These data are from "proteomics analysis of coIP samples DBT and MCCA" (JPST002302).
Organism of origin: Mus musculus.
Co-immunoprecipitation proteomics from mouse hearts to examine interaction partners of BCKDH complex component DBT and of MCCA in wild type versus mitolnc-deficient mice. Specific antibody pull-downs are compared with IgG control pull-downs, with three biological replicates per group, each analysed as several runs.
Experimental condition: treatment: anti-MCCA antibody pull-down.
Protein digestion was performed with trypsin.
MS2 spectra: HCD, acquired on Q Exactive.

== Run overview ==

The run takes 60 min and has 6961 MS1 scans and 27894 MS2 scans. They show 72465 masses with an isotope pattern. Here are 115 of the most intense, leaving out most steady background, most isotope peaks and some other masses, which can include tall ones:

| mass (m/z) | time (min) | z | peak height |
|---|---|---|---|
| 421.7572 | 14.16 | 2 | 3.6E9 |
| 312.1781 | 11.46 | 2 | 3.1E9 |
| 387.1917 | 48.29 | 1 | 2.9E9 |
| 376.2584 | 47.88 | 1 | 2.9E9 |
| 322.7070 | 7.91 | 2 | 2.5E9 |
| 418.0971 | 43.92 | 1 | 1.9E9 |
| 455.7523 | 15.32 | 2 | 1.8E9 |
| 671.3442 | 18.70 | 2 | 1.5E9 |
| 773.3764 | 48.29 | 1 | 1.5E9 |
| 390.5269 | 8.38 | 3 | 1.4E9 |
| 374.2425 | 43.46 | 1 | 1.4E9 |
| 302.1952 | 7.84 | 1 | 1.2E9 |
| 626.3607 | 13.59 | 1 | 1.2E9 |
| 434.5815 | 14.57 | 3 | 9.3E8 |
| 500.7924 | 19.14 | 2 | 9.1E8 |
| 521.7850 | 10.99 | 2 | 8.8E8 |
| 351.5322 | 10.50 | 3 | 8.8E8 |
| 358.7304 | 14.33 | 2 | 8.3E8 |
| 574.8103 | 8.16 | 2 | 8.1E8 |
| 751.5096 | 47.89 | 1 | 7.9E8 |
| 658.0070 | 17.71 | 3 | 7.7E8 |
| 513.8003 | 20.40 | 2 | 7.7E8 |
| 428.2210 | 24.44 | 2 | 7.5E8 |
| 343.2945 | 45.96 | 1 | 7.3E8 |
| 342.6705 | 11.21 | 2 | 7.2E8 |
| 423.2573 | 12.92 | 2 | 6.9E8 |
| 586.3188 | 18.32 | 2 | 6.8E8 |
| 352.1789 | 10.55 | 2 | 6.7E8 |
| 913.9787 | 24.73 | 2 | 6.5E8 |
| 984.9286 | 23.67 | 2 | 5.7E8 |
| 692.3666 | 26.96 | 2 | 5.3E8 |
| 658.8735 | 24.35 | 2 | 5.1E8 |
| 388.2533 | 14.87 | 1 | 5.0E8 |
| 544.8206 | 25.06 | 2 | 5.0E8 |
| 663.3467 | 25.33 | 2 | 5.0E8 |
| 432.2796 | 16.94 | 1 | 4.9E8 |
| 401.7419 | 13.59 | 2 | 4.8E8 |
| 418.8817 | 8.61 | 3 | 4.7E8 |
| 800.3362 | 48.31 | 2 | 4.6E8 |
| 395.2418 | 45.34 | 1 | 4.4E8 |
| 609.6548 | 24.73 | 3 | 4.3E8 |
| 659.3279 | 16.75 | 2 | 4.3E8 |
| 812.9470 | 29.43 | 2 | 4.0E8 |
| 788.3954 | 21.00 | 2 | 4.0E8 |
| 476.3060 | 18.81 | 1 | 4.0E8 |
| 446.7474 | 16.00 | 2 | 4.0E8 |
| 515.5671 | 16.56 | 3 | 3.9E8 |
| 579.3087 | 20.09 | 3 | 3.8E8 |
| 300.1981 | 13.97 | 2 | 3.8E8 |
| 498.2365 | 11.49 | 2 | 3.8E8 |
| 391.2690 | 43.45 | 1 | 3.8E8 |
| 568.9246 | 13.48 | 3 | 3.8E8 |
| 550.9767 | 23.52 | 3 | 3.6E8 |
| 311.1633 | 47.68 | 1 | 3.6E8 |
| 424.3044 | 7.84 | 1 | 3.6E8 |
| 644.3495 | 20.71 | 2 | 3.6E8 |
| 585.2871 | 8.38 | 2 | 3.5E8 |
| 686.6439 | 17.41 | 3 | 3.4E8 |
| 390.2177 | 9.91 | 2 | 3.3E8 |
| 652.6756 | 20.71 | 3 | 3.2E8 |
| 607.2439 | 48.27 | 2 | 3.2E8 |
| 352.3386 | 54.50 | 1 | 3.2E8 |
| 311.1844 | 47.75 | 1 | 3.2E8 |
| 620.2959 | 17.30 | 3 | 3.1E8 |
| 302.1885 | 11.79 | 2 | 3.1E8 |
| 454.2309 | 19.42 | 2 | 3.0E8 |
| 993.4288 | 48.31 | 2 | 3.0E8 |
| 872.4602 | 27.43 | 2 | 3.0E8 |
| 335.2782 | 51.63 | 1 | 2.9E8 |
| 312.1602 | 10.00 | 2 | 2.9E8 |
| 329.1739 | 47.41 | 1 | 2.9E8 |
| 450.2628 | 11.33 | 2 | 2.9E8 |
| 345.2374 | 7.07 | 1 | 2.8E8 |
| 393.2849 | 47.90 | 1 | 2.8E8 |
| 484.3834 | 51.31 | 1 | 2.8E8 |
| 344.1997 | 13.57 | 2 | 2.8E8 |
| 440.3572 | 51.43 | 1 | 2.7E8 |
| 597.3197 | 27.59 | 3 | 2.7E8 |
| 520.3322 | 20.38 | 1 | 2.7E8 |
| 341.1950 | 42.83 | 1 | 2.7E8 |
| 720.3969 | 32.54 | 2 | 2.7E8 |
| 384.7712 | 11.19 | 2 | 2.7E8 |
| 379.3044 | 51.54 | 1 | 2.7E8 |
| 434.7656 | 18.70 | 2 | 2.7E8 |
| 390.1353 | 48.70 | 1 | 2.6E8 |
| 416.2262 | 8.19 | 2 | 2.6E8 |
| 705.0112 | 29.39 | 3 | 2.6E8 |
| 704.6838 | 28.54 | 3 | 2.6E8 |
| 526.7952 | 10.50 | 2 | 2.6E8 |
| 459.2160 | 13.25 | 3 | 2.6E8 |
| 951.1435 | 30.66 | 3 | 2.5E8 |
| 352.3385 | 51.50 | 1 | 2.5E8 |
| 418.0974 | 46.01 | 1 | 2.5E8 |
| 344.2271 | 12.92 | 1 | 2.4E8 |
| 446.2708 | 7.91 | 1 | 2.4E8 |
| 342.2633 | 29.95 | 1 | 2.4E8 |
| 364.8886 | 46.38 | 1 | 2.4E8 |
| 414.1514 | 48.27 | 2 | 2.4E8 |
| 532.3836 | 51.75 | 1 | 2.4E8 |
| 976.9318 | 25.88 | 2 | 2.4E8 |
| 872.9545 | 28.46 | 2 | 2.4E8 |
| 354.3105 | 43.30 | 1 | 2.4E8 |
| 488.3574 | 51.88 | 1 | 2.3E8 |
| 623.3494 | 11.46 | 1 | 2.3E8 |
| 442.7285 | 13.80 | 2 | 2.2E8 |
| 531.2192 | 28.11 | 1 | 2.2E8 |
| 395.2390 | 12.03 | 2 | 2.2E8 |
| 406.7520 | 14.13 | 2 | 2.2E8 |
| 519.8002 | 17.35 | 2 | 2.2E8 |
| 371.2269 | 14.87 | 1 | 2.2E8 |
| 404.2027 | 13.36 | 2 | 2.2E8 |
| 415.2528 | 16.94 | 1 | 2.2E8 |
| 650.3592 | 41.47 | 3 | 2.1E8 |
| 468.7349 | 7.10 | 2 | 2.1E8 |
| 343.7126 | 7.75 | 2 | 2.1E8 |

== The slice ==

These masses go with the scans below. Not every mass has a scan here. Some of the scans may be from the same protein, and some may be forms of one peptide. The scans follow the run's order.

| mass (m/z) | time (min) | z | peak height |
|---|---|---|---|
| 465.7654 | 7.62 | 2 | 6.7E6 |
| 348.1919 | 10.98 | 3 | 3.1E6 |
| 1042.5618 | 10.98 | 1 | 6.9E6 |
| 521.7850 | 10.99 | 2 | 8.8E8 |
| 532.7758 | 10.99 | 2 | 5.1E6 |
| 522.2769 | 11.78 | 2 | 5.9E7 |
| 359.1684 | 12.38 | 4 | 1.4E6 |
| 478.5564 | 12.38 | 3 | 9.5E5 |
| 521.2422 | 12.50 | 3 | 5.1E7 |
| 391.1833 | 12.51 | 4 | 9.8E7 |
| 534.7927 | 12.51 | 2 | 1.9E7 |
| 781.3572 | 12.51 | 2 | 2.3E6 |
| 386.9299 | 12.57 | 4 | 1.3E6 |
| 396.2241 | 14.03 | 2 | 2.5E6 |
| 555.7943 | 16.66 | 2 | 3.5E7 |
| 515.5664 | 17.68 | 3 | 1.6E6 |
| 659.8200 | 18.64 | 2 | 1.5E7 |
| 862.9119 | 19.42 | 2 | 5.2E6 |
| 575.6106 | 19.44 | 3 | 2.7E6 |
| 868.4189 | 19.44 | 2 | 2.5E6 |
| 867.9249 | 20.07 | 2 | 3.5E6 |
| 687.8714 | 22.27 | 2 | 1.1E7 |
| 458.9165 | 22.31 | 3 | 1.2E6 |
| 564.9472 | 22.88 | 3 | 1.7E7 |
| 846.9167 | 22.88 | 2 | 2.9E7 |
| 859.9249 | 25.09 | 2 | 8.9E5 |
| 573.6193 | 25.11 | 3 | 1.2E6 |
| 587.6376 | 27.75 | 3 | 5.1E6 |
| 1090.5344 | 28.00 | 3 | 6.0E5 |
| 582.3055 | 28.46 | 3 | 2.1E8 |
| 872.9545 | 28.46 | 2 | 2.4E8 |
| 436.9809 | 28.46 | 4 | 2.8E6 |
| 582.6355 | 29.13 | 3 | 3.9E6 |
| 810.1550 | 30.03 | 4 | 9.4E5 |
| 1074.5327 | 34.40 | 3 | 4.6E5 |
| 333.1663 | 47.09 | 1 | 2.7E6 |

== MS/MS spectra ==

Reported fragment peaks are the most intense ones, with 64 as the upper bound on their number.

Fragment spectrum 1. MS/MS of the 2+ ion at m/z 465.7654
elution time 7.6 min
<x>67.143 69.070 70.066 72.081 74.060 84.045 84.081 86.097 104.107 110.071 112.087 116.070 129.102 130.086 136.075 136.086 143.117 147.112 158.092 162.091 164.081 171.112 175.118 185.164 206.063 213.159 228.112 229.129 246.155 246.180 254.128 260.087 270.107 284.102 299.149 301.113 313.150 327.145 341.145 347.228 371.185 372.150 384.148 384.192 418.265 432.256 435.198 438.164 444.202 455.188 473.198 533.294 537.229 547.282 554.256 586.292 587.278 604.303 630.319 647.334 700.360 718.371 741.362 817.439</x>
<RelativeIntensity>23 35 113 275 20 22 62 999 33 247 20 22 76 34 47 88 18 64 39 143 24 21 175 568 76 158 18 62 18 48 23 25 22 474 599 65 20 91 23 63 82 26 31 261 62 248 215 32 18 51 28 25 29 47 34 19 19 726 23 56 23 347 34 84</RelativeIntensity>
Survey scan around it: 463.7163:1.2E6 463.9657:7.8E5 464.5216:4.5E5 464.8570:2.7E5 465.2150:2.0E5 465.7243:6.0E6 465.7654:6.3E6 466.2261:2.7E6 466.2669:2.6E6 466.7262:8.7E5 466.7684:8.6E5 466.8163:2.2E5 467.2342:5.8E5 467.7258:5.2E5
Match: IVANDATVK
Assignment confidence: 0.99
From: Methylcrotonoyl-CoA carboxylase beta chain, mitochondrial (Mccc2, Q3ULD5)
Peaks accounted for:
  72.081 immonium V
  74.060 immonium T
  84.081 immonium K-NH3
  86.097 immonium L/I
  129.102 y1-H2O
  130.086 y1-NH3
  147.112 y1
  185.164 a2
  213.159 b2
  246.180 y2
  301.113 AND internal
  347.228 y3
  372.150 ANDA internal
  418.265 y4
  533.294 y5
  647.334 y6
  700.360 y7-H2O
  718.371 y7
  817.439 y8

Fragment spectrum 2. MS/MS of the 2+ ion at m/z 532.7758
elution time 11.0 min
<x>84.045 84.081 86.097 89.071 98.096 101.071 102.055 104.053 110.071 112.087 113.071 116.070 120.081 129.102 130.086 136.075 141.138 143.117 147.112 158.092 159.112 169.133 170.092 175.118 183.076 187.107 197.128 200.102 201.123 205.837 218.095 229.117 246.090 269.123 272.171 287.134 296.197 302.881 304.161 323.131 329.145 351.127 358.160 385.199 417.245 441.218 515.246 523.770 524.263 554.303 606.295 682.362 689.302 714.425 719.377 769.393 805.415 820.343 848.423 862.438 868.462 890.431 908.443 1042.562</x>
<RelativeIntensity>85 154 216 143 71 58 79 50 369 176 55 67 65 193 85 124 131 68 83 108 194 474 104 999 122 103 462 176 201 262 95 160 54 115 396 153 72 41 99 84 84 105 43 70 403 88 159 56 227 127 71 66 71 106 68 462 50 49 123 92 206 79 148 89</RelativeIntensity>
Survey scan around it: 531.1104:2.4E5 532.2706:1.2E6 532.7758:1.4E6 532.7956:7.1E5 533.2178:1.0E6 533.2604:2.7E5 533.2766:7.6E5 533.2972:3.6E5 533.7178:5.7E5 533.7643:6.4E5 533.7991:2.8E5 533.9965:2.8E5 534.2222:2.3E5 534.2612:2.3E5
Match: none found

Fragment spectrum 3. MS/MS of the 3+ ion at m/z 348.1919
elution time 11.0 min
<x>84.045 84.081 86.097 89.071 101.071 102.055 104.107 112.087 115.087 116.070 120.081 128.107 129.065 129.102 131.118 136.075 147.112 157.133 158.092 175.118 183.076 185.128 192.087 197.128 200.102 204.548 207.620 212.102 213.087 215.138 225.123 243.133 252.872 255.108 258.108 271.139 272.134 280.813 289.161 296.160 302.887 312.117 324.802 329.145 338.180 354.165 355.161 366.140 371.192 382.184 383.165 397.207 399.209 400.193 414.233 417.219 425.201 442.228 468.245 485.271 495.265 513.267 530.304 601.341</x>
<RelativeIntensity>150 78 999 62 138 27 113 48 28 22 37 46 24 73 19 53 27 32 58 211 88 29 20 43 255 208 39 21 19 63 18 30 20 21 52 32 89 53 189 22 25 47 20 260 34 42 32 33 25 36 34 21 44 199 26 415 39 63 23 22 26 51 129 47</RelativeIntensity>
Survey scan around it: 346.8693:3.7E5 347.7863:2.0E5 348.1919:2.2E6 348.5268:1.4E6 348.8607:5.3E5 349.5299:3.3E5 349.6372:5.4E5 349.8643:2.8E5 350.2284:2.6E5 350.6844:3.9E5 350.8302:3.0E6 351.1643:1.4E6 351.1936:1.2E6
Match: AQEIALQNR
Assignment confidence: 0.99
From: Methylcrotonoyl-CoA carboxylase beta chain, mitochondrial (Mccc2, Q3ULD5)
Peaks accounted for:
  84.045 immonium E-H2O
  86.097 immonium L/I
  101.071 immonium Q
  102.055 immonium E
  112.087 immonium R-NH3
  157.133 IA-CO internal
  158.092 y1-NH3
  175.118 y1
  183.076 b2-NH3
  185.128 IA internal
  200.102 b2
  215.138 EI-CO internal
  225.123 EI-H2O internal
  243.133 EI internal
  258.108 QE internal
  272.134 y2-NH3
  289.161 y2
  312.117 b3-NH3
  329.145 b3
  371.192 QEI internal
  399.209 y3-H2O
  400.193 y3-NH3
  414.233 a4
  417.219 y3
  425.201 b4-NH3
  442.228 b4
  485.271 a5
  513.267 b5
  530.304 y4
  601.341 y5

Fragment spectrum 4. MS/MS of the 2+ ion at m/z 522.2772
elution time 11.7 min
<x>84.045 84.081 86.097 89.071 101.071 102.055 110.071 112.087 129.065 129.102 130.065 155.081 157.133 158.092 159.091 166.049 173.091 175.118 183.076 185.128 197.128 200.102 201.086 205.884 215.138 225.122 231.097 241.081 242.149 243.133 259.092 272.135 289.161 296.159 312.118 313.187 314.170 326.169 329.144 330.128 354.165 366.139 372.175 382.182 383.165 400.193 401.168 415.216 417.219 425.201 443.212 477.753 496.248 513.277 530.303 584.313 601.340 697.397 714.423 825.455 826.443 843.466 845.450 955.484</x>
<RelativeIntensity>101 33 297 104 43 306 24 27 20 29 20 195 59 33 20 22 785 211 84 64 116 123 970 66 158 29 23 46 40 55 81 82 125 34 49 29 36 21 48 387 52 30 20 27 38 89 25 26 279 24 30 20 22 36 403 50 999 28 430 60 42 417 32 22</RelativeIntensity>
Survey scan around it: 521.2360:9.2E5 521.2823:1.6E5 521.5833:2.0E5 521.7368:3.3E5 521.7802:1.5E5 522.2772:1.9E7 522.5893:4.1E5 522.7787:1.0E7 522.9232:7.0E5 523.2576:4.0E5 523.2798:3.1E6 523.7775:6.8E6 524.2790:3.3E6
Relative to scan 3, this peptide measures about 0.99 Da heavier. Shared peaks include scan 3's y1, y2, y3, y4 and y5. Shifted by that mass: scan 3's b2 to 201.086, b3 to 330.128, b4 to 443.212.
Match: AQ(deam)EIALQNR
Assignment confidence: 0.98
From: Methylcrotonoyl-CoA carboxylase beta chain, mitochondrial (Mccc2, Q3ULD5)
Peaks accounted for:
  84.045 immonium E-H2O
  86.097 immonium L/I
  101.071 immonium Q
  102.055 immonium E
  112.087 immonium R-NH3
  157.133 IA-CO internal
  158.092 y1-NH3
  173.091 a2
  175.118 y1
  183.076 b2-H2O
  185.128 IA internal
  201.086 b2
  215.138 EI-CO internal
  225.122 EI-H2O internal
  231.097 Q(deam)E-CO internal
  241.081 Q(deam)E-H2O internal
  242.149 LQ internal
  243.133 EI internal
  259.092 Q(deam)E internal
  272.135 y2-NH3
  289.161 y2
  296.159 EIA-H2O internal
  312.118 b3-H2O
  313.187 ALQ internal
  314.170 EIA internal
  330.128 b3
  354.165 Q(deam)EI-H2O internal
  372.175 Q(deam)EI internal
  400.193 y3-NH3
  415.216 a4
  417.219 y3
  425.201 b4-H2O
  443.212 b4
  477.753 y8-H2O 2+
  530.303 y4
  584.313 y5-NH3
  601.340 y5
  697.397 y6-NH3
  714.423 y6
  825.455 y7-H2O
  826.443 y7-NH3
  843.466 y7
  955.484 y8-NH3

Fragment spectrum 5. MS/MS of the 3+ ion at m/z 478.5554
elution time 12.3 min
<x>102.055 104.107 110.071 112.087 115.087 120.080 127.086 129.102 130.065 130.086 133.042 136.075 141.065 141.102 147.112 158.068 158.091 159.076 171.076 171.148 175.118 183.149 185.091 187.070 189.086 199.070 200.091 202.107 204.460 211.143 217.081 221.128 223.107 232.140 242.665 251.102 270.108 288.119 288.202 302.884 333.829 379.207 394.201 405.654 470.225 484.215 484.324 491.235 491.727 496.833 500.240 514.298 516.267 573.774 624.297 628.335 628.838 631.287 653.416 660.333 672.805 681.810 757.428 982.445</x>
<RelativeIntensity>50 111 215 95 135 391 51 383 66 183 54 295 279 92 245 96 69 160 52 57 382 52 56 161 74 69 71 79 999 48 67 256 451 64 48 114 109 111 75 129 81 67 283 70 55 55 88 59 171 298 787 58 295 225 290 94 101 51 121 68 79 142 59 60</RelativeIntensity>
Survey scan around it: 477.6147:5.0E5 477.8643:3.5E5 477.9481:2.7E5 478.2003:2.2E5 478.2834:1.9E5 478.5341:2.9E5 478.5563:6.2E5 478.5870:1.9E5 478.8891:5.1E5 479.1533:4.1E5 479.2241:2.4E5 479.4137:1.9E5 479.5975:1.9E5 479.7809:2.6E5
Match: ADTFPDRDHFGR
Assignment confidence: 0.99
From: Methylcrotonoyl-CoA carboxylase beta chain, mitochondrial (Mccc2, Q3ULD5)
Peaks accounted for:
  110.071 immonium H
  112.087 immonium R-NH3
  120.080 immonium F
  158.091 y1-NH3
  159.076 a2
  175.118 y1
  187.070 b2
  189.086 DT-CO internal
  199.070 DT-H2O internal
  217.081 DT internal
  232.140 y2
  270.108 b3-H2O
  288.119 b3
  379.207 y3
  394.201 y6 2+
  484.215 PDRD internal
  491.235 y8-H2O 2+
  491.727 y8-NH3 2+
  500.240 y8 2+
  516.267 y4
  573.774 y9 2+
  624.297 y10 2+
  631.287 y5
  672.805 y11-H2O 2+
  681.810 y11 2+
  982.445 y8-NH3

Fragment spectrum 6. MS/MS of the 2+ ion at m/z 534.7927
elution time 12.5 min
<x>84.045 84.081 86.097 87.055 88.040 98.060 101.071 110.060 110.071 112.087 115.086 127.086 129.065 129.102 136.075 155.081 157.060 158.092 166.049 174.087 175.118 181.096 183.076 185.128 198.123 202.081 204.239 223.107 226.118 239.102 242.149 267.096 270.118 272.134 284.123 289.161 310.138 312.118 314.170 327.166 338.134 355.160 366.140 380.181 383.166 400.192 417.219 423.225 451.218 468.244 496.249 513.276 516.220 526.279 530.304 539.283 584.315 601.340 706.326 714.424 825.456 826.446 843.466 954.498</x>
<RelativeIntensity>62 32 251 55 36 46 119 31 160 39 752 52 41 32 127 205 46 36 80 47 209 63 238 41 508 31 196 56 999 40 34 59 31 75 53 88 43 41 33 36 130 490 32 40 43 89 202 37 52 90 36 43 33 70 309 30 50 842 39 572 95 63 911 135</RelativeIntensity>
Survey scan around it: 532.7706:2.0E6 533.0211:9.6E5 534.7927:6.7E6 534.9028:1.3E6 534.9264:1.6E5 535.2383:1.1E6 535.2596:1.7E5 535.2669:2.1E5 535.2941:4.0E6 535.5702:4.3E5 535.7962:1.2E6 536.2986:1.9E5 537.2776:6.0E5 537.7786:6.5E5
Compared with scan 3, the neutral mass is about 26.02 Da heavier. The peaks in common include scan 3's y1, y2, y3, y4 and y5. Moved by the same mass: that scan's b2 to 226.118, b3 to 355.160, b4 to 468.244, b5 to 539.283.
Match: (+26)-AQEIALQNR
Assignment confidence: 0.85
From: Methylcrotonoyl-CoA carboxylase beta chain, mitochondrial (Mccc2, Q3ULD5)
Peaks accounted for:
  84.045 immonium E-H2O
  86.097 immonium L/I
  87.055 immonium N
  98.060 b1
  101.071 immonium Q
  112.087 immonium R-NH3
  158.092 y1-NH3
  175.118 y1
  185.128 IA internal
  198.123 a2
  226.118 b2
  242.149 LQ internal
  272.134 y2-NH3
  289.161 y2
  314.170 EIA internal
  327.166 a3
  338.134 b3-NH3
  355.160 b3
  400.192 y3-NH3
  417.219 y3
  451.218 b4-NH3
  468.244 b4
  513.276 y4-NH3
  526.279 p-NH3 2+
  530.304 y4
  539.283 b5
  584.315 y5-NH3
  601.340 y5
  714.424 y6
  825.456 y7-H2O
  826.446 y7-NH3
  843.466 y7
  954.498 y8-NH3

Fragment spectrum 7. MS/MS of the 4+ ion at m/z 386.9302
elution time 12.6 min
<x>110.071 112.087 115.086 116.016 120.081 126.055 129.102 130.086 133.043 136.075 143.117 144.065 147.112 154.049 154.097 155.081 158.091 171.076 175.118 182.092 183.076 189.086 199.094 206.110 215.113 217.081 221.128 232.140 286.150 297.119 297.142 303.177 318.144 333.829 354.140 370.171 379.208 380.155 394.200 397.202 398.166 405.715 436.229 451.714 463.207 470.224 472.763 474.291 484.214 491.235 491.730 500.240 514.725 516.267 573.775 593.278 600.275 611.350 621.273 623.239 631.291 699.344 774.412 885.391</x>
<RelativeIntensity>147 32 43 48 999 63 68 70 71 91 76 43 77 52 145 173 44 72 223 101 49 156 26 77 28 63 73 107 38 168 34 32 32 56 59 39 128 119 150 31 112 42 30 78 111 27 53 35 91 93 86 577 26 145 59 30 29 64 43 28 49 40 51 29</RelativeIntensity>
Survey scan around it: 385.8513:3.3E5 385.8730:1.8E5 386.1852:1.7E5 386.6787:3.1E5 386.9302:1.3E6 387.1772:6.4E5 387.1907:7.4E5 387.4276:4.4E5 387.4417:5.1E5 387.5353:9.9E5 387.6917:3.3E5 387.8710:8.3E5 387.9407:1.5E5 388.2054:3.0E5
Compared with scan 5, the neutral mass is about 111.05 Da heavier. The peaks in common include that scan's y1, y2, y3, y4, y5, y6 2+, y8 2+ and y9 2+.
Match: (pyro)-QADTFPDRDHFGR
Assignment confidence: 0.90
From: Methylcrotonoyl-CoA carboxylase beta chain, mitochondrial (Mccc2, Q3ULD5)
Peaks accounted for:
  110.071 immonium H
  112.087 immonium R-NH3
  120.081 immonium F
  155.081 a2
  158.091 y1-NH3
  175.118 y1
  183.076 b2
  189.086 DT-CO internal
  215.113 y2-NH3
  217.081 DT internal
  232.140 y2
  333.829 y8 3+
  379.208 y3
  394.200 y6 2+
  451.714 y7 2+
  484.214 PDRD internal
  491.235 y8-H2O 2+
  491.730 y8-NH3 2+
  500.240 y8 2+
  516.267 y4
  573.775 y9 2+
  621.273 PDRDH internal
  631.291 y5
  885.391 y7-NH3

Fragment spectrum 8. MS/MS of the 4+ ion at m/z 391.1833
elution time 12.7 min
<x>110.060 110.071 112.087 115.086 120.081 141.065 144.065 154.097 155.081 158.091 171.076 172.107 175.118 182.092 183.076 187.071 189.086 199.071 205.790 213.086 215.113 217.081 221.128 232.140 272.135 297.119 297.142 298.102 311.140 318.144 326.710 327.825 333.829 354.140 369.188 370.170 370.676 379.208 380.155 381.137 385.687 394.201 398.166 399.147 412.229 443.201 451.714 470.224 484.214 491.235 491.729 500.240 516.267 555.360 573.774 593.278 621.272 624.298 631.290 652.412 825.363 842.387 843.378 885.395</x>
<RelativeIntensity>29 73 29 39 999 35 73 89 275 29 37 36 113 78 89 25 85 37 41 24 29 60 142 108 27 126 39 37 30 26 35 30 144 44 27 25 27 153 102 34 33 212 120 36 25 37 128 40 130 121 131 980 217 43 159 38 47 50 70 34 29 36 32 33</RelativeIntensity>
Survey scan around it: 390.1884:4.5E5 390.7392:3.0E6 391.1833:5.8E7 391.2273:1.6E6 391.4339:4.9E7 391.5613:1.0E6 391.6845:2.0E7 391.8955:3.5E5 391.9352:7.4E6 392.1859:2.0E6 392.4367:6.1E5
Compared with scan 7, this peptide measures about 17.01 Da heavier. Recurring here: that scan's y3, y4, y5, y6 2+, y7 2+, y8 2+, y8 3+ and y9 2+.
Match: QADTFPDRDHFGR
Assignment confidence: 0.99
From: Methylcrotonoyl-CoA carboxylase beta chain, mitochondrial (Mccc2, Q3ULD5)
Peaks accounted for:
  110.071 immonium H
  112.087 immonium R-NH3
  120.081 immonium F
  158.091 y1-NH3
  172.107 a2
  175.118 y1
  182.092 b2-H2O
  183.076 b2-NH3
  187.071 AD internal
  189.086 DT-CO internal
  199.071 DT-H2O internal
  213.086 PD internal
  215.113 y2-NH3
  217.081 DT internal
  232.140 y2
  272.135 DR internal
  297.119 b3-H2O
  298.102 b3-NH3
  333.829 y8 3+
  369.188 PDR internal
  379.208 y3
  385.687 y6-NH3 2+
  394.201 y6 2+
  398.166 b4-H2O
  399.147 b4-NH3
  443.201 y7-NH3 2+
  451.714 y7 2+
  484.214 PDRD internal
  491.235 y8-H2O 2+
  491.729 y8-NH3 2+
  500.240 y8 2+
  516.267 y4
  573.774 y9 2+
  621.272 PDRDH internal
  624.298 y10 2+
  631.290 y5
  885.395 y7-NH3

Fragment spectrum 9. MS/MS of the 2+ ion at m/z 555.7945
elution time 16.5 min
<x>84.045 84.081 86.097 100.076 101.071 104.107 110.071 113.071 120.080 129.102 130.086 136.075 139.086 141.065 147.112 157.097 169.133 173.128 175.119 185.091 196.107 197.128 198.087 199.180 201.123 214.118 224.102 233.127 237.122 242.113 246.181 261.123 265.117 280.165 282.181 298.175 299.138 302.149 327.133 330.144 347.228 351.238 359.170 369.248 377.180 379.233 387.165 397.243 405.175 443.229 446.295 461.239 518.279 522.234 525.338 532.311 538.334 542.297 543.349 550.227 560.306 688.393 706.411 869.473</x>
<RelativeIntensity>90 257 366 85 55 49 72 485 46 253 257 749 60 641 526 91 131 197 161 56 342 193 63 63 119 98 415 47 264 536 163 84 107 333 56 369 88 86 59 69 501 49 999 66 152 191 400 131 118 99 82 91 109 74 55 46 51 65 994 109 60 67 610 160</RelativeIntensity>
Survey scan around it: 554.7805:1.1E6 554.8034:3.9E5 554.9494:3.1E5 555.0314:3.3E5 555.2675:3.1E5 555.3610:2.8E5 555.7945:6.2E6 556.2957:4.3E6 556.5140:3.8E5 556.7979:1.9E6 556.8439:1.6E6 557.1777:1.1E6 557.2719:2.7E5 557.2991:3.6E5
Match: (+26)-GGTYYPVTVK
Assignment confidence: 0.90
From: Methylcrotonoyl-CoA carboxylase beta chain, mitochondrial (Mccc2, Q3ULD5)
Peaks accounted for:
  84.045 b1
  84.081 immonium K-NH3
  113.071 a2
  129.102 y1-H2O
  130.086 y1-NH3
  136.075 immonium Y
  141.065 b2
  147.112 y1
  169.133 PV-CO internal
  173.128 VT-CO internal
  197.128 PV internal
  201.123 VT internal
  214.118 a3
  224.102 b3-H2O
  233.127 YP-CO internal
  237.122 TY-CO internal
  242.113 b3
  246.181 y2
  261.123 YP internal
  265.117 TY internal
  280.165 PVT-H2O internal
  298.175 PVT internal
  299.138 YY-CO internal
  327.133 YY internal
  347.228 y3
  377.180 a4
  387.165 b4-H2O
  397.243 PVTV internal
  405.175 b4
  446.295 y4
  461.239 YPVT internal
  525.338 y5-H2O
  543.349 y5
  550.227 b5-H2O
  688.393 y6-H2O
  706.411 y6
  869.473 y7

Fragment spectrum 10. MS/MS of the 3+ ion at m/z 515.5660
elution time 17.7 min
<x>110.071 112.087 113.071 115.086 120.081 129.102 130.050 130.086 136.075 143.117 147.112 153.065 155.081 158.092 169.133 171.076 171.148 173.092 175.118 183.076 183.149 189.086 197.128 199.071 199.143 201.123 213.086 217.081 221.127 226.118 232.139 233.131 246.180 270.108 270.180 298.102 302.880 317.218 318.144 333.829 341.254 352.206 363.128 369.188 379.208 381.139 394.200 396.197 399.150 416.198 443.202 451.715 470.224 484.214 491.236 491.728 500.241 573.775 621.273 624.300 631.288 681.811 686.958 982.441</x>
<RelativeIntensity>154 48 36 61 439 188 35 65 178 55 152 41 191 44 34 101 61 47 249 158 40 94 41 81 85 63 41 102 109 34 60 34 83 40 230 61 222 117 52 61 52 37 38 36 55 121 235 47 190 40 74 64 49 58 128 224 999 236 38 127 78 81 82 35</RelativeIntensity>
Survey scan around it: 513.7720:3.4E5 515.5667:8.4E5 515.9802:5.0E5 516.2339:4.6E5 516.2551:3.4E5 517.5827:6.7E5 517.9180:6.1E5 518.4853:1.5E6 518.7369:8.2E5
The same neutral mass as scan 7, in a different charge state, but 5 min later. Recurring here: that scan's y1, y2, y3, y5, y6 2+, y7 2+, y8 2+ and y9 2+.
Match: (pyro)-QADTFPDRDHFGR
Assignment confidence: 0.99
From: Methylcrotonoyl-CoA carboxylase beta chain, mitochondrial (Mccc2, Q3ULD5)
Peaks accounted for:
  110.071 immonium H
  112.087 immonium R-NH3
  120.081 immonium F
  155.081 a2
  158.092 y1-NH3
  175.118 y1
  183.076 b2
  189.086 DT-CO internal
  199.071 DT-H2O internal
  213.086 PD internal
  217.081 DT internal
  232.139 y2
  270.108 a3
  298.102 b3
  369.188 PDR internal
  379.208 y3
  381.139 b4-H2O
  394.200 y6 2+
  399.150 b4
  443.202 y7-NH3 2+
  451.715 y7 2+
  484.214 PDRD internal
  491.236 y8-H2O 2+
  491.728 y8-NH3 2+
  500.241 y8 2+
  573.775 y9 2+
  621.273 PDRDH internal
  624.300 y10 2+
  631.288 y5
  681.811 y11 2+
  982.441 y8-NH3

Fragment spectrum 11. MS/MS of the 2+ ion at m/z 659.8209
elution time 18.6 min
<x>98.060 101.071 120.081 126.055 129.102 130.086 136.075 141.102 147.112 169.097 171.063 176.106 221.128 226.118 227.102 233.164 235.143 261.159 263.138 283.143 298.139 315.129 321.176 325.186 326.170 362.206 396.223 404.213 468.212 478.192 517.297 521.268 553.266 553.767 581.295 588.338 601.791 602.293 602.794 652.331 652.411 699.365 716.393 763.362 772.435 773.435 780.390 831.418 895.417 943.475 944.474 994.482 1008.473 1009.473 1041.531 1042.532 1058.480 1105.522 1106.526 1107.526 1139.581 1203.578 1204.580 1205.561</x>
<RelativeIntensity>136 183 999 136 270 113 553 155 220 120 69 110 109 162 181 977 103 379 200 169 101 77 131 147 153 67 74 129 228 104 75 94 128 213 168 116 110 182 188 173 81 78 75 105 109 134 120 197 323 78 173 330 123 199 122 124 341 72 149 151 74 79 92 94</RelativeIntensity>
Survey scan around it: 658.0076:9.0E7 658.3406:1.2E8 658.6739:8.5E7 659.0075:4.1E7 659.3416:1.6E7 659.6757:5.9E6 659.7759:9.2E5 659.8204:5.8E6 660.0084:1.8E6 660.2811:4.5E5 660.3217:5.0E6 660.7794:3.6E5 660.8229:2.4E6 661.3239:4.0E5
Match: IFYN(deam)QAIM(ox)SSK
Assignment confidence: 0.98
From: Methylcrotonoyl-CoA carboxylase beta chain, mitochondrial (Mccc2, Q3ULD5)
Peaks accounted for:
  101.071 immonium Q
  120.081 immonium F
  129.102 y1-H2O
  130.086 y1-NH3
  136.075 immonium Y
  147.112 y1
  233.164 a2
  261.159 b2
  315.129 N(deam)QA internal
  321.176 y3
  396.223 a3
  404.213 y4-CH4SO
  468.212 y4
  478.192 YN(deam)QA internal
  517.297 y5-CH4SO
  581.295 y5
  652.331 y6
  716.393 y7-CH4SO
  763.362 y7-NH3
  780.390 y7
  831.418 y8-CH4SO
  895.417 y8
  994.482 y9-CH4SO
  1058.480 y9

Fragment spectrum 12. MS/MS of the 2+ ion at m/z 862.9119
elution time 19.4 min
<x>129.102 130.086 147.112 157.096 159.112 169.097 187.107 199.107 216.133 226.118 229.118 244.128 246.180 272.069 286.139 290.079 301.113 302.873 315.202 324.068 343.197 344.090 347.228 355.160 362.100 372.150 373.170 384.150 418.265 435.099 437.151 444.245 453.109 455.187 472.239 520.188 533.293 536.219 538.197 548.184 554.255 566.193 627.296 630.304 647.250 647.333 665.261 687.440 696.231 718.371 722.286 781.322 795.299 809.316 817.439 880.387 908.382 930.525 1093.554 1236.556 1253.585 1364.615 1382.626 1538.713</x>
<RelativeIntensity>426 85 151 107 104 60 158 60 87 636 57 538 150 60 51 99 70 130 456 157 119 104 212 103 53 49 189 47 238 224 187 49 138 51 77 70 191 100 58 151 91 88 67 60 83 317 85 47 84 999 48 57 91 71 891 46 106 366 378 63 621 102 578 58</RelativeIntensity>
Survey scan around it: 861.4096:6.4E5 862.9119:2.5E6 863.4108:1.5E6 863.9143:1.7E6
Against scan 1, the neutral mass is about 794.29 Da heavier. The peaks in common include that scan's y1, y2, y3, y4, y5, y6, y7 and y8.
Match: VSGVEC(cam)M(diox)IVANDATVK
Assignment confidence: 0.90
From: Methylcrotonoyl-CoA carboxylase beta chain, mitochondrial (Mccc2, Q3ULD5)
Peaks accounted for:
  129.102 y1-H2O
  130.086 y1-NH3
  147.112 y1
  157.096 GV internal
  159.112 a2
  169.097 b2-H2O
  187.107 b2
  216.133 a3
  226.118 b3-H2O
  229.118 VE internal
  244.128 b3
  246.180 y2
  272.069 EC(cam)-H2O internal
  286.139 GVE internal
  290.079 EC(cam) internal
  301.113 AND internal
  315.202 a4
  324.068 C(cam)M(diox) internal
  343.197 b4
  347.228 y3
  372.150 ANDA internal
  373.170 SGVE internal
  418.265 y4
  435.099 EC(cam)M(diox)-H2O internal
  437.151 C(cam)M(diox)I internal
  444.245 a5
  453.109 EC(cam)M(diox) internal
  472.239 b5
  533.293 y5
  536.219 C(cam)M(diox)IV internal
  566.193 EC(cam)M(diox)I internal
  627.296 y11 2+
  630.304 y6-NH3
  647.333 y6
  718.371 y7
  795.299 b7
  817.439 y8
  880.387 a8
  908.382 b8
  930.525 y9
  1093.554 y10
  1236.556 y11-NH3
  1253.585 y11
  1364.615 y12-H2O
  1382.626 y12
  1538.713 y14

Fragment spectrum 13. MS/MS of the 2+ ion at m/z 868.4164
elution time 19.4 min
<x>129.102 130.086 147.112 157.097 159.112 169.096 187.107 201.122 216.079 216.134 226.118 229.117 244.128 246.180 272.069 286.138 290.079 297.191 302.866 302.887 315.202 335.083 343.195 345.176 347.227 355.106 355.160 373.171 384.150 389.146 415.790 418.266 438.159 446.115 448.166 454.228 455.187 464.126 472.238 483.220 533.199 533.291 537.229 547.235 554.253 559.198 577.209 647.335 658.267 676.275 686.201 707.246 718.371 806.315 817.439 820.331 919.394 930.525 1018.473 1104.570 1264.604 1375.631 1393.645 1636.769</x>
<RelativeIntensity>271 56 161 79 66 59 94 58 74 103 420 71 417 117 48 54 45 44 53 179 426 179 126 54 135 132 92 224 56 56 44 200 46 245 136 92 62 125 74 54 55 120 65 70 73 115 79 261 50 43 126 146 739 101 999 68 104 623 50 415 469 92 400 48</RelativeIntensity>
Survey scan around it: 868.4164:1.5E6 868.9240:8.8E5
Match: unknown

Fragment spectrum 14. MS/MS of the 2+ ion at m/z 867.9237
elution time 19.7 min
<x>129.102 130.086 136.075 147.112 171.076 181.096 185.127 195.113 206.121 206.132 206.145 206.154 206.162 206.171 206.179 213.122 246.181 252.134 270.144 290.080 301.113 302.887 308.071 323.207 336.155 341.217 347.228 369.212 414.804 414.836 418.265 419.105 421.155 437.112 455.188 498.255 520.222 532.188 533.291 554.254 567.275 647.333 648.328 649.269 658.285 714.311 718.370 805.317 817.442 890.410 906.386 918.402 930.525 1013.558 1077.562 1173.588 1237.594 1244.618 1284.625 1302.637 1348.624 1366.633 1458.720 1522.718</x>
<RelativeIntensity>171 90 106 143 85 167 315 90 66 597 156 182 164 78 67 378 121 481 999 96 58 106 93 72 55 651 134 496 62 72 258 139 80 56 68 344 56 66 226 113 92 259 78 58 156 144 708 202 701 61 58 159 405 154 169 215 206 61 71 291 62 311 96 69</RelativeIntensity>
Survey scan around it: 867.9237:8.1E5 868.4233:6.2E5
Relative to scan 12, the neutral mass is about 10.02 Da heavier. Shared peaks include scan 12's y2, y3, y4, y5, y6, y7, y8 and y9. Moved by the same mass: scan 12's b7 to 805.317, b8 to 918.402.
Match: (+26)-VSGVEC(cam)M(ox)IVANDATVK
Assignment confidence: 0.90
From: Methylcrotonoyl-CoA carboxylase beta chain, mitochondrial (Mccc2, Q3ULD5)
Peaks accounted for:
  129.102 y1-H2O
  130.086 y1-NH3
  147.112 y1
  185.127 a2
  195.113 b2-H2O
  213.122 b2
  246.181 y2
  252.134 b3-H2O
  270.144 b3
  290.080 EC(cam) internal
  301.113 AND internal
  308.071 C(cam)M(ox) internal
  341.217 a4
  347.228 y3
  369.212 b4
  418.265 y4
  419.105 EC(cam)M(ox)-H2O internal
  421.155 C(cam)M(ox)I internal
  437.112 EC(cam)M(ox) internal
  498.255 b5
  520.222 C(cam)M(ox)IV internal
  533.291 y5
  647.333 y6
  658.285 b6
  718.370 y7
  805.317 b7
  817.442 y8
  890.410 a8
  918.402 b8
  930.525 y9
  1013.558 y10-CH4SO
  1077.562 y10
  1173.588 y11-CH4SO
  1237.594 y11
  1302.637 y12-CH4SO
  1348.624 y12-H2O
  1366.633 y12
  1458.720 y14-CH4SO
  1522.718 y14

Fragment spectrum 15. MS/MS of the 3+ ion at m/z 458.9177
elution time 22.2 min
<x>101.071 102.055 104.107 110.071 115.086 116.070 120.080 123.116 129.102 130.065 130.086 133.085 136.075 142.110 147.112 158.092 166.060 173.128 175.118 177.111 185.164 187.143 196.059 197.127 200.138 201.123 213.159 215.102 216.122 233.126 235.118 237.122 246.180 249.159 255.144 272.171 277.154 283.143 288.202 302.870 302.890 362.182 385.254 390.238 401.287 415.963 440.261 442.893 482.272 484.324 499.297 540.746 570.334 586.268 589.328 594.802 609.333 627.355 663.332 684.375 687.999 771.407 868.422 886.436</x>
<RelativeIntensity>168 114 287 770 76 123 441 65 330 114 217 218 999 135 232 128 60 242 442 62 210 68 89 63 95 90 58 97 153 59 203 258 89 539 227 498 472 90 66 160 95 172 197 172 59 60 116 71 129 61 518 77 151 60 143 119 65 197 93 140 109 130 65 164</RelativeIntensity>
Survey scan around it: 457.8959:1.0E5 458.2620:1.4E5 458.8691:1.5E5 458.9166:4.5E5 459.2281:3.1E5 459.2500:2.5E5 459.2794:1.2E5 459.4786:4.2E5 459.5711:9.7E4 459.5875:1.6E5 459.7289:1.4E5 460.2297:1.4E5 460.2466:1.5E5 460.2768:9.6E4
Match: IYLVDSGGANLPR
Assignment confidence: 0.99
From: Methylcrotonoyl-CoA carboxylase beta chain, mitochondrial (Mccc2, Q3ULD5)
Peaks accounted for:
  136.075 immonium Y
  158.092 y1-NH3
  175.118 y1
  185.164 LV-CO internal
  213.159 LV internal
  215.102 VD internal
  249.159 a2
  255.144 y2-NH3
  272.171 y2
  277.154 b2
  385.254 y3
  390.238 b3
  482.272 y4-NH3
  499.297 y4
  570.334 y5
  627.355 y6
  684.375 y7
  771.407 y8
  868.422 y9-H2O
  886.436 y9

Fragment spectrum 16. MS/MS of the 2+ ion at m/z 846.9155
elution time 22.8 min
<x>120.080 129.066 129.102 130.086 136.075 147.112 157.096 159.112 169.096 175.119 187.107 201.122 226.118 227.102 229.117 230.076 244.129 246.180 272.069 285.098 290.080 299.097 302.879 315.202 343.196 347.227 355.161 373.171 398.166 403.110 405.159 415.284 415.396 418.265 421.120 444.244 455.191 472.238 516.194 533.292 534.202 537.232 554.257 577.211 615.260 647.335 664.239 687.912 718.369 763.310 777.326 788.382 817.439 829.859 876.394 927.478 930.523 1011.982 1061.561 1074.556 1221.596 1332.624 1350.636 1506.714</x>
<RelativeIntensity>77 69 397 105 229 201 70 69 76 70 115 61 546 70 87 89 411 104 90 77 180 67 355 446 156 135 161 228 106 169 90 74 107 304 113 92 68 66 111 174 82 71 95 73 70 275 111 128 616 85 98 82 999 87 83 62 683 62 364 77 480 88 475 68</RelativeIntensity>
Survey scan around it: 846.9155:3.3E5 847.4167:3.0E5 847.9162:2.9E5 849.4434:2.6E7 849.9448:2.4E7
Relative to scan 12, the neutral mass is about 31.99 Da lighter. The peaks in common include that scan's y2, y3, y4, y5, y6, y7, y8 and y9. Moved by the same mass: that scan's b7 to 763.310, b8 to 876.394, y10 to 1061.561, y11 to 1221.596, y12 to 1350.636.
Match: VSGVEC(cam)MIVANDATVK
Assignment confidence: 0.99
From: Methylcrotonoyl-CoA carboxylase beta chain, mitochondrial (Mccc2, Q3ULD5)
Peaks accounted for:
  129.102 y1-H2O
  130.086 y1-NH3
  147.112 y1
  157.096 GV internal
  159.112 a2
  169.096 b2-H2O
  187.107 b2
  201.122 TV internal
  226.118 b3-H2O
  229.117 VE internal
  230.076 ND internal
  244.129 b3
  246.180 y2
  272.069 EC(cam)-H2O internal
  290.080 EC(cam) internal
  315.202 a4
  343.196 b4
  347.227 y3
  373.171 SGVE internal
  403.110 EC(cam)M-H2O internal
  405.159 C(cam)MI internal
  418.265 y4
  421.120 EC(cam)M internal
  444.244 a5
  472.238 b5
  533.292 y5
  534.202 EC(cam)MI internal
  647.335 y6
  718.369 y7
  763.310 b7
  788.382 y15-H2O 2+
  817.439 y8
  876.394 b8
  930.523 y9
  1061.561 y10
  1221.596 y11
  1332.624 y12-H2O
  1350.636 y12
  1506.714 y14

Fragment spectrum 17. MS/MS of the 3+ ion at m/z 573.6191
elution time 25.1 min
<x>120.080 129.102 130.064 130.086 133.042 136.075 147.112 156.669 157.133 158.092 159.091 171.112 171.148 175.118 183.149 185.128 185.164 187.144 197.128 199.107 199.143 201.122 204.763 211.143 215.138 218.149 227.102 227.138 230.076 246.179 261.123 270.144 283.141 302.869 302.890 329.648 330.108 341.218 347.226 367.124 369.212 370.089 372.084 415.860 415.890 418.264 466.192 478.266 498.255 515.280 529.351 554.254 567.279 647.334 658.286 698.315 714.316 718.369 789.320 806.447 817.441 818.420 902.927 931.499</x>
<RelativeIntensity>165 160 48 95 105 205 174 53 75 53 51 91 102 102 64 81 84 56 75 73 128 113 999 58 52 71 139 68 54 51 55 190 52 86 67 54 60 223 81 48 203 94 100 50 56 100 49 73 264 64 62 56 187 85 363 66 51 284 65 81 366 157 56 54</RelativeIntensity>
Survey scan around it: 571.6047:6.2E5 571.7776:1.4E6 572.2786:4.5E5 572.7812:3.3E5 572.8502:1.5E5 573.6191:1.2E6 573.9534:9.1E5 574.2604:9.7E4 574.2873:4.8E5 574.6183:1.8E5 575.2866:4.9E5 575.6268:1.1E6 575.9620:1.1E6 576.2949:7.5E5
Against scan 14, the neutral mass is about 16.00 Da lighter. Recurring here: scan 14's b6, y1, y2, y3, y4, y6, y7 and y8. Shifted by that mass: scan 14's b7 to 789.320.
Match: (+26)-VSGVEC(cam)MIVANDATVK
Assignment confidence: 0.90
From: Methylcrotonoyl-CoA carboxylase beta chain, mitochondrial (Mccc2, Q3ULD5)
Peaks accounted for:
  129.102 y1-H2O
  130.086 y1-NH3
  133.042 immonium C(cam)
  147.112 y1
  185.128 a2
  201.122 y4-NH3 2+
  246.179 y2
  270.144 b3
  341.218 a4
  347.226 y3
  369.212 b4
  418.264 y4
  498.255 b5
  515.280 y5-H2O
  647.334 y6
  658.286 b6
  718.369 y7
  789.320 b7
  817.441 y8

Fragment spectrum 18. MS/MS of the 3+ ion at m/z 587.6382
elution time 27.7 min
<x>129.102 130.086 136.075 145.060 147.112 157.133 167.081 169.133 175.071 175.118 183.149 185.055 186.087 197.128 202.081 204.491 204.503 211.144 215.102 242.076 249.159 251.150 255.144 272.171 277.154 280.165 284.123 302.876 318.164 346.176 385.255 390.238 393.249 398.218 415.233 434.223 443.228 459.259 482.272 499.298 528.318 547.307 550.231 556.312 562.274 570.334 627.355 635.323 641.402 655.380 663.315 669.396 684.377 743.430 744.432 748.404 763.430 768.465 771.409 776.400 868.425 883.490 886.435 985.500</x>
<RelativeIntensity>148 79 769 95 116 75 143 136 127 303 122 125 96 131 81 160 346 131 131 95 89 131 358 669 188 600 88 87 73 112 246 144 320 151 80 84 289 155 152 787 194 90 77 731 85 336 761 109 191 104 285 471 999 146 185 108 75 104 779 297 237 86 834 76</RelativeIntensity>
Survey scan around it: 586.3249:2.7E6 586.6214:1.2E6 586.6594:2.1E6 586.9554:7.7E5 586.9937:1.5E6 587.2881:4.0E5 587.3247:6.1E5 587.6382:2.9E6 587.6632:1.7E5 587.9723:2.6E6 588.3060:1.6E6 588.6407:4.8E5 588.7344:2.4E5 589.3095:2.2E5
Match: LP(ox)C(cam)IYLVDSGGANLPR
Assignment confidence: 0.40
From: Methylcrotonoyl-CoA carboxylase beta chain, mitochondrial (Mccc2, Q3ULD5), if the peptide is right
Peaks accounted for:
  136.075 immonium Y
  145.060 SG internal
  175.118 y1
  183.149 LP-CO internal
  186.087 AN internal
  202.081 SGG internal
  211.144 LP internal
  215.102 VD internal
  255.144 y2-NH3
  272.171 y2
  277.154 y5-NH3 2+
  385.255 y3
  390.238 IYL internal
  482.272 y4-NH3
  499.298 y4
  550.231 P(ox)C(cam)IY internal
  570.334 y5
  627.355 y6
  635.323 a5
  663.315 b5
  684.377 y7
  748.404 a6
  771.409 y8
  776.400 b6
  868.425 y9-H2O
  886.435 y9
  985.500 y10

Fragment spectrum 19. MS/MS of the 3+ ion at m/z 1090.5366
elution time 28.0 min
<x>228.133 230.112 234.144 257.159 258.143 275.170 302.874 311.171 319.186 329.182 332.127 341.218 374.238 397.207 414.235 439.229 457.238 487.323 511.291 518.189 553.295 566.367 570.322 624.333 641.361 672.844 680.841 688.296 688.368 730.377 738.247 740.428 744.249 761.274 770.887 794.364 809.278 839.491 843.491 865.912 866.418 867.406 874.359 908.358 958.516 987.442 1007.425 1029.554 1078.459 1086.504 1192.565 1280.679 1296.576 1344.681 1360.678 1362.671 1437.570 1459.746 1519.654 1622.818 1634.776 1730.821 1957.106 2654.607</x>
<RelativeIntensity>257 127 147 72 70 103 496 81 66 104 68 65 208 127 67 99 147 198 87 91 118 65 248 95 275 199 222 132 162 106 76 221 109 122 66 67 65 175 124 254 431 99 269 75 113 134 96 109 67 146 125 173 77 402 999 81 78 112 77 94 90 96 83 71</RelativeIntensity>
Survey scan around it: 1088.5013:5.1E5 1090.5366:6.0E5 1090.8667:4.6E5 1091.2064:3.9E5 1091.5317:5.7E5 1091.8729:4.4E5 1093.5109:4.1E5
Match: NITQIAVVM(ox)GSC(cam)TAGGAYVPAM(diox)ADENIIVQK
Assignment confidence: 0.90
From: Methylcrotonoyl-CoA carboxylase beta chain, mitochondrial (Mccc2, Q3ULD5)
Peaks accounted for:
  228.133 b2
  230.112 TQ internal
  257.159 y2-H2O
  258.143 y2-NH3
  275.170 y2
  311.171 b3-H2O
  329.182 b3
  332.127 PAM(diox) internal
  341.218 NII internal
  374.238 y3
  414.235 TQIA internal
  439.229 b4-H2O
  457.238 b4
  487.323 y4
  518.189 PAM(diox)AD internal
  553.295 b5-NH3
  570.322 b5
  624.333 b6-NH3
  641.361 b6
  680.841 y12 2+
  730.377 y13 2+
  740.428 b7
  839.491 b8
  843.491 y7
  958.516 y8
  1029.554 y9
  1360.678 y12
  1459.746 y13
  1622.818 y14

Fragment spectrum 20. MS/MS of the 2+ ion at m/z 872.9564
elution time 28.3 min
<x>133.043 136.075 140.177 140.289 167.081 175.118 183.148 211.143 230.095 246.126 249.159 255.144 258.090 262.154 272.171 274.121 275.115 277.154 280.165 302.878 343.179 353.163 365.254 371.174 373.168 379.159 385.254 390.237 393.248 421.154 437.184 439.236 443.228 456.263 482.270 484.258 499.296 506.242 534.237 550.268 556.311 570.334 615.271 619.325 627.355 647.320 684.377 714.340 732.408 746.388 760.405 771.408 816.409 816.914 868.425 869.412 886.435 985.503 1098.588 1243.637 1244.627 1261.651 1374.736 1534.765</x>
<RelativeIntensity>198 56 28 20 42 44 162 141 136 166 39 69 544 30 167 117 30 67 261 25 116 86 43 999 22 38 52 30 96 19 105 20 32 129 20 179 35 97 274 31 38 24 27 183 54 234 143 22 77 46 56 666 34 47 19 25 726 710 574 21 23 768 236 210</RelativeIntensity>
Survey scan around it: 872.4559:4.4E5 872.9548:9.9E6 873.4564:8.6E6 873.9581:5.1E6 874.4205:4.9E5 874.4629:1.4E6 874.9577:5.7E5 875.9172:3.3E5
Compared with scan 15, the neutral mass is about 370.17 Da heavier. Recurring here: that scan's y2, y3, y4, y5, y6, y7, y8 and y9. Moved by the same mass: scan 15's b2 to 647.320 (b5 here), b3 to 760.405 (b6 here).
Match: LPC(cam)IYLVDSGGANLPR
Assignment confidence: 0.99
From: Methylcrotonoyl-CoA carboxylase beta chain, mitochondrial (Mccc2, Q3ULD5)
Peaks accounted for:
  133.043 immonium C(cam)
  136.075 immonium Y
  175.118 y1
  183.148 a2
  211.143 b2
  230.095 PC(cam)-CO internal
  246.126 C(cam)I-CO internal
  249.159 IY-CO internal
  255.144 y2-NH3
  258.090 PC(cam) internal
  272.171 y2
  274.121 C(cam)I internal
  277.154 IY internal
  343.179 a3
  353.163 b3-H2O
  371.174 b3
  385.254 y3
  390.237 IYL internal
  437.184 C(cam)IY internal
  456.263 a4
  482.270 y4-NH3
  484.258 b4
  499.296 y4
  534.237 PC(cam)IY internal
  550.268 C(cam)IYL internal
  570.334 y5
  619.325 a5
  627.355 y6
  647.320 b5
  684.377 y7
  732.408 a6
  746.388 PC(cam)IYLV internal
  760.405 b6
  771.408 y8
  816.409 y15 2+
  816.914 y15 2+ iso1
  868.425 y9-H2O
  869.412 y9-NH3
  886.435 y9
  985.503 y10
  1098.588 y11
  1243.637 y12-H2O
  1244.627 y12-NH3
  1261.651 y12
  1374.736 y13
  1534.765 y14

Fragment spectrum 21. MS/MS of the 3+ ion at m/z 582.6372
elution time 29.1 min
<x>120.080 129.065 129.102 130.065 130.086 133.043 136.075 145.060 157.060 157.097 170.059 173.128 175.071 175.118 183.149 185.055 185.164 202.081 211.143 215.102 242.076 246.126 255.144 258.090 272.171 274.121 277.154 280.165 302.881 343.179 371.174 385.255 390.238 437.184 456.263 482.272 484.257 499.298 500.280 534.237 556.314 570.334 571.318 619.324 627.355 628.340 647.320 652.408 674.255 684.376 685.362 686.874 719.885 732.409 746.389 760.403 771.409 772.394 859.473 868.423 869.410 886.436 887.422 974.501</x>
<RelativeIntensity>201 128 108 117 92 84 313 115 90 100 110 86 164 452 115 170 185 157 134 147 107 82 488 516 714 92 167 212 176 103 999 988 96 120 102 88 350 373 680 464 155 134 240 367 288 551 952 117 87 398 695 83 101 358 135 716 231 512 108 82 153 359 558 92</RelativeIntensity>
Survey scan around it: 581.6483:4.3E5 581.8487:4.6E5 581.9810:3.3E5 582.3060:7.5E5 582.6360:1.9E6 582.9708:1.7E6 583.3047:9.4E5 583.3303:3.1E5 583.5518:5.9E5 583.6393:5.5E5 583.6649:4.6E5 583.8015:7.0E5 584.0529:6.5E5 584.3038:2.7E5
Match: LPC(cam)IYLVDSGGANLPR selected as M+1
Assignment confidence: 0.70
Next best: LPC(cam)IYLVDSGGAN(deam)LPR (0.15)
A deamidated peptide is hard to tell from a heavier isotope of the unmodified one.
From: Methylcrotonoyl-CoA carboxylase beta chain, mitochondrial (Mccc2, Q3ULD5)
Fragments explained for the leading candidate:
  129.065 GA internal
  133.043 immonium C(cam)
  136.075 immonium Y
  145.060 SG internal
  175.118 y1
  183.149 a2
  202.081 SGG internal
  211.143 b2
  215.102 VD internal
  246.126 C(cam)I-CO internal
  255.144 y2-NH3
  258.090 PC(cam) internal
  272.171 y2
  274.121 C(cam)I internal
  277.154 y5-NH3 2+
  343.179 a3
  371.174 b3
  385.255 y3
  390.238 IYL internal
  437.184 C(cam)IY internal
  456.263 a4
  482.272 y4-NH3
  484.257 b4
  499.298 y4
  534.237 PC(cam)IY internal
  570.334 y5
  619.324 a5
  627.355 y6
  647.320 b5
  684.376 y7
  732.409 a6
  746.389 PC(cam)IYLV internal
  760.403 b6
  771.409 y8
  859.473 b7
  868.423 y9-H2O
  869.410 y9-NH3
  886.436 y9
  974.501 b8

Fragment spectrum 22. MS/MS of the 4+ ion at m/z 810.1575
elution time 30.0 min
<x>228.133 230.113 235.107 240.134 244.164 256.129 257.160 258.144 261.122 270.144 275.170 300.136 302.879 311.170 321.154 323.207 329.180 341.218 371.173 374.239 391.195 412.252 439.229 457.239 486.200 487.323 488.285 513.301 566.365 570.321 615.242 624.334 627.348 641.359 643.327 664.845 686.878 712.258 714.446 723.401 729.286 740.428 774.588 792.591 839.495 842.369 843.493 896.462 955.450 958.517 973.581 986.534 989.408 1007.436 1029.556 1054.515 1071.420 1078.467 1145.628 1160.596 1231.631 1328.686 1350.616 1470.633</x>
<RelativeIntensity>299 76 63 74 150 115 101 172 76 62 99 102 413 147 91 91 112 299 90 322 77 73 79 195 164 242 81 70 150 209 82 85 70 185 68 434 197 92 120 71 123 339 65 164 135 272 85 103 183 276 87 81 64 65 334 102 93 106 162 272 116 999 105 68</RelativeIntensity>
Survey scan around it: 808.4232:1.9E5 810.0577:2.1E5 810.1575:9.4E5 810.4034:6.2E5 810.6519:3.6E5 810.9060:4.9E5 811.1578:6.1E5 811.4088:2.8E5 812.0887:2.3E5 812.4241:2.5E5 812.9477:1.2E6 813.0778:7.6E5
Compared with scan 19, this peptide measures about 31.99 Da lighter. The peaks in common include scan 19's b7, b8, y2, y3, y4, y7, y8 and y9. Moved by the same mass, divided by the ion's charge: that scan's y12 to 1328.686, y12 2+ to 664.845.
Match: NITQIAVVM(ox)GSC(cam)TAGGAYVPAMADENIIVQK
Assignment confidence: 0.90
From: Methylcrotonoyl-CoA carboxylase beta chain, mitochondrial (Mccc2, Q3ULD5)
Peaks accounted for:
  228.133 b2
  230.113 TQ internal
  235.107 AY internal
  244.164 y4 2+
  257.160 y2-H2O
  258.144 y2-NH3
  275.170 y2
  300.136 PAM internal
  311.170 b3-H2O
  329.180 b3
  341.218 NII internal
  371.173 PAMA internal
  374.239 y3
  391.195 GAYV internal
  412.252 QIAV internal
  439.229 b4-H2O
  457.239 b4
  486.200 PAMAD internal
  487.323 y4
  570.321 b5
  615.242 PAMADE internal
  624.334 b6-NH3
  641.359 b6
  664.845 y12 2+
  714.446 y6
  723.401 b7-NH3
  740.428 b7
  839.495 b8
  843.493 y7
  958.517 y8
  986.534 b9
  1029.556 y9
  1054.515 y20 2+
  1160.596 y10
  1231.631 y11
  1328.686 y12

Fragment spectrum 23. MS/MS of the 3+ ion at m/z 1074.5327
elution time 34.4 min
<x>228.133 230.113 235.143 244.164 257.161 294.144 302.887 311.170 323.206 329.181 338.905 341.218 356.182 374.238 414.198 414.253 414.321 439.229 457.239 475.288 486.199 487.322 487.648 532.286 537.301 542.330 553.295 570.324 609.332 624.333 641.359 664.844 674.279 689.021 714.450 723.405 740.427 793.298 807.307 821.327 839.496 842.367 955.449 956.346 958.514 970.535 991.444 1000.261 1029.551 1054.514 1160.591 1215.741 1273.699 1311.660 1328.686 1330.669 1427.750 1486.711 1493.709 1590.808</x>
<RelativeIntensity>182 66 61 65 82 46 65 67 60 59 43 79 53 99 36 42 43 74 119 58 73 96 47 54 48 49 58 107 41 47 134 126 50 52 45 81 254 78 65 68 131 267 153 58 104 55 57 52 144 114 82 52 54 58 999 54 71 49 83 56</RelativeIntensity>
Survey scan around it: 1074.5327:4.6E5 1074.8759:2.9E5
Relative to scan 22, this peptide measures about 16.02 Da lighter. The peaks in common include scan 22's y4 2+, y6, y8, y9, y10, y12, y12 2+ and y20 2+.
Match: NITQIAVVMGSC(cam)TAGGAYVPAMADENIIVQK
Assignment confidence: 0.99
From: Methylcrotonoyl-CoA carboxylase beta chain, mitochondrial (Mccc2, Q3ULD5)
Peaks accounted for:
  228.133 b2
  230.113 TQ internal
  244.164 y4 2+
  257.161 y2-H2O
  311.170 b3-H2O
  329.181 b3
  341.218 NII internal
  374.238 y3
  439.229 b4-H2O
  457.239 b4
  486.199 PAMAD internal
  487.322 y4
  542.330 a5
  553.295 b5-NH3
  570.324 b5
  624.333 b6-NH3
  641.359 b6
  664.844 y12 2+
  714.450 y6
  723.405 b7-NH3
  740.427 b7
  839.496 b8
  958.514 y8
  970.535 b9
  1029.551 y9
  1054.514 y20 2+
  1160.591 y10
  1311.660 y12-NH3
  1328.686 y12
  1427.750 y13
  1590.808 y14

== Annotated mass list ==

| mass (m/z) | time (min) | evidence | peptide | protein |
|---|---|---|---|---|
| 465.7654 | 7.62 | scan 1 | IVANDATVK | Mccc2 |
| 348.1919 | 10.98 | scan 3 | AQEIALQNR | Mccc2 |
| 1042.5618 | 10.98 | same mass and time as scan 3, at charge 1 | AQEIALQNR | Mccc2 |
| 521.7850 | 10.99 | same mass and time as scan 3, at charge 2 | AQEIALQNR | Mccc2 |
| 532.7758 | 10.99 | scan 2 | unlabelled | - |
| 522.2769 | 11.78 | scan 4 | AQ(deam)EIALQNR | Mccc2 |
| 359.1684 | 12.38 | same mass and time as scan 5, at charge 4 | ADTFPDRDHFGR | Mccc2 |
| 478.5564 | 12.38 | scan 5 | ADTFPDRDHFGR | Mccc2 |
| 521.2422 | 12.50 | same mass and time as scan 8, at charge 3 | QADTFPDRDHFGR | Mccc2 |
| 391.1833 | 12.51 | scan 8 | QADTFPDRDHFGR | Mccc2 |
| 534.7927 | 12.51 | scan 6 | (+26)-AQEIALQNR | Mccc2 |
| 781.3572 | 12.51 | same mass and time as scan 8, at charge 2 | QADTFPDRDHFGR | Mccc2 |
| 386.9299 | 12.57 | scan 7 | (pyro)-QADTFPDRDHFGR | Mccc2 |
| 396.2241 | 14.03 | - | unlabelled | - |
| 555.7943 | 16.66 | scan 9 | (+26)-GGTYYPVTVK | Mccc2 |
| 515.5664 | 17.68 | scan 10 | (pyro)-QADTFPDRDHFGR | Mccc2 |
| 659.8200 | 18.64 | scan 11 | IFYN(deam)QAIM(ox)SSK | Mccc2 |
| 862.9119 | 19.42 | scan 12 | VSGVEC(cam)M(diox)IVANDATVK | Mccc2 |
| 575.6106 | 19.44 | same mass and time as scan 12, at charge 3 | VSGVEC(cam)M(diox)IVANDATVK | Mccc2 |
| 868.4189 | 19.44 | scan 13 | unlabelled | - |
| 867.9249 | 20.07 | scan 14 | (+26)-VSGVEC(cam)M(ox)IVANDATVK | Mccc2 |
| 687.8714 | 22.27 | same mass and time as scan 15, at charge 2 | IYLVDSGGANLPR | Mccc2 |
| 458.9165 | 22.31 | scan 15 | IYLVDSGGANLPR | Mccc2 |
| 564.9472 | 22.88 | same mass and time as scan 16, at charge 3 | VSGVEC(cam)MIVANDATVK | Mccc2 |
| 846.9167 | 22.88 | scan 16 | VSGVEC(cam)MIVANDATVK | Mccc2 |
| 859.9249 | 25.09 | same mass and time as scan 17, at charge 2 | (+26)-VSGVEC(cam)MIVANDATVK | Mccc2 |
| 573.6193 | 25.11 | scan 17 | (+26)-VSGVEC(cam)MIVANDATVK | Mccc2 |
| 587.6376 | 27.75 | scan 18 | LP(ox)C(cam)IYLVDSGGANLPR (only a guess) | Mccc2, if the peptide is right |
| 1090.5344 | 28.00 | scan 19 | NITQIAVVM(ox)GSC(cam)TAGGAYVPAM(diox)ADENIIVQK | Mccc2 |
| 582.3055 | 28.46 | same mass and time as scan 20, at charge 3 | LPC(cam)IYLVDSGGANLPR | Mccc2 |
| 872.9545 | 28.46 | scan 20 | LPC(cam)IYLVDSGGANLPR | Mccc2 |
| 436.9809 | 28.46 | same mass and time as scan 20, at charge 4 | LPC(cam)IYLVDSGGANLPR | Mccc2 |
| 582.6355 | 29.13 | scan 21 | LPC(cam)IYLVDSGGANLPR selected as M+1 (uncertain) | Mccc2 |
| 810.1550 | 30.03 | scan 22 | NITQIAVVM(ox)GSC(cam)TAGGAYVPAMADENIIVQK | Mccc2 |
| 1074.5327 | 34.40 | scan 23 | NITQIAVVMGSC(cam)TAGGAYVPAMADENIIVQK | Mccc2 |
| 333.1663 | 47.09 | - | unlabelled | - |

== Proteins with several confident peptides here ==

- Scans 1, 3, 4, 5, 6, 7, 8, 9, 10, 11, 12, 14, 15, 16, 17, 19, 20, 21, 22 and 23: 10 peptides of Methylcrotonoyl-CoA carboxylase beta chain, mitochondrial (Mccc2, Q3ULD5). These scans cover residues 126-151 and 156-235 of its 563 residues. Scan 18 may belong here too.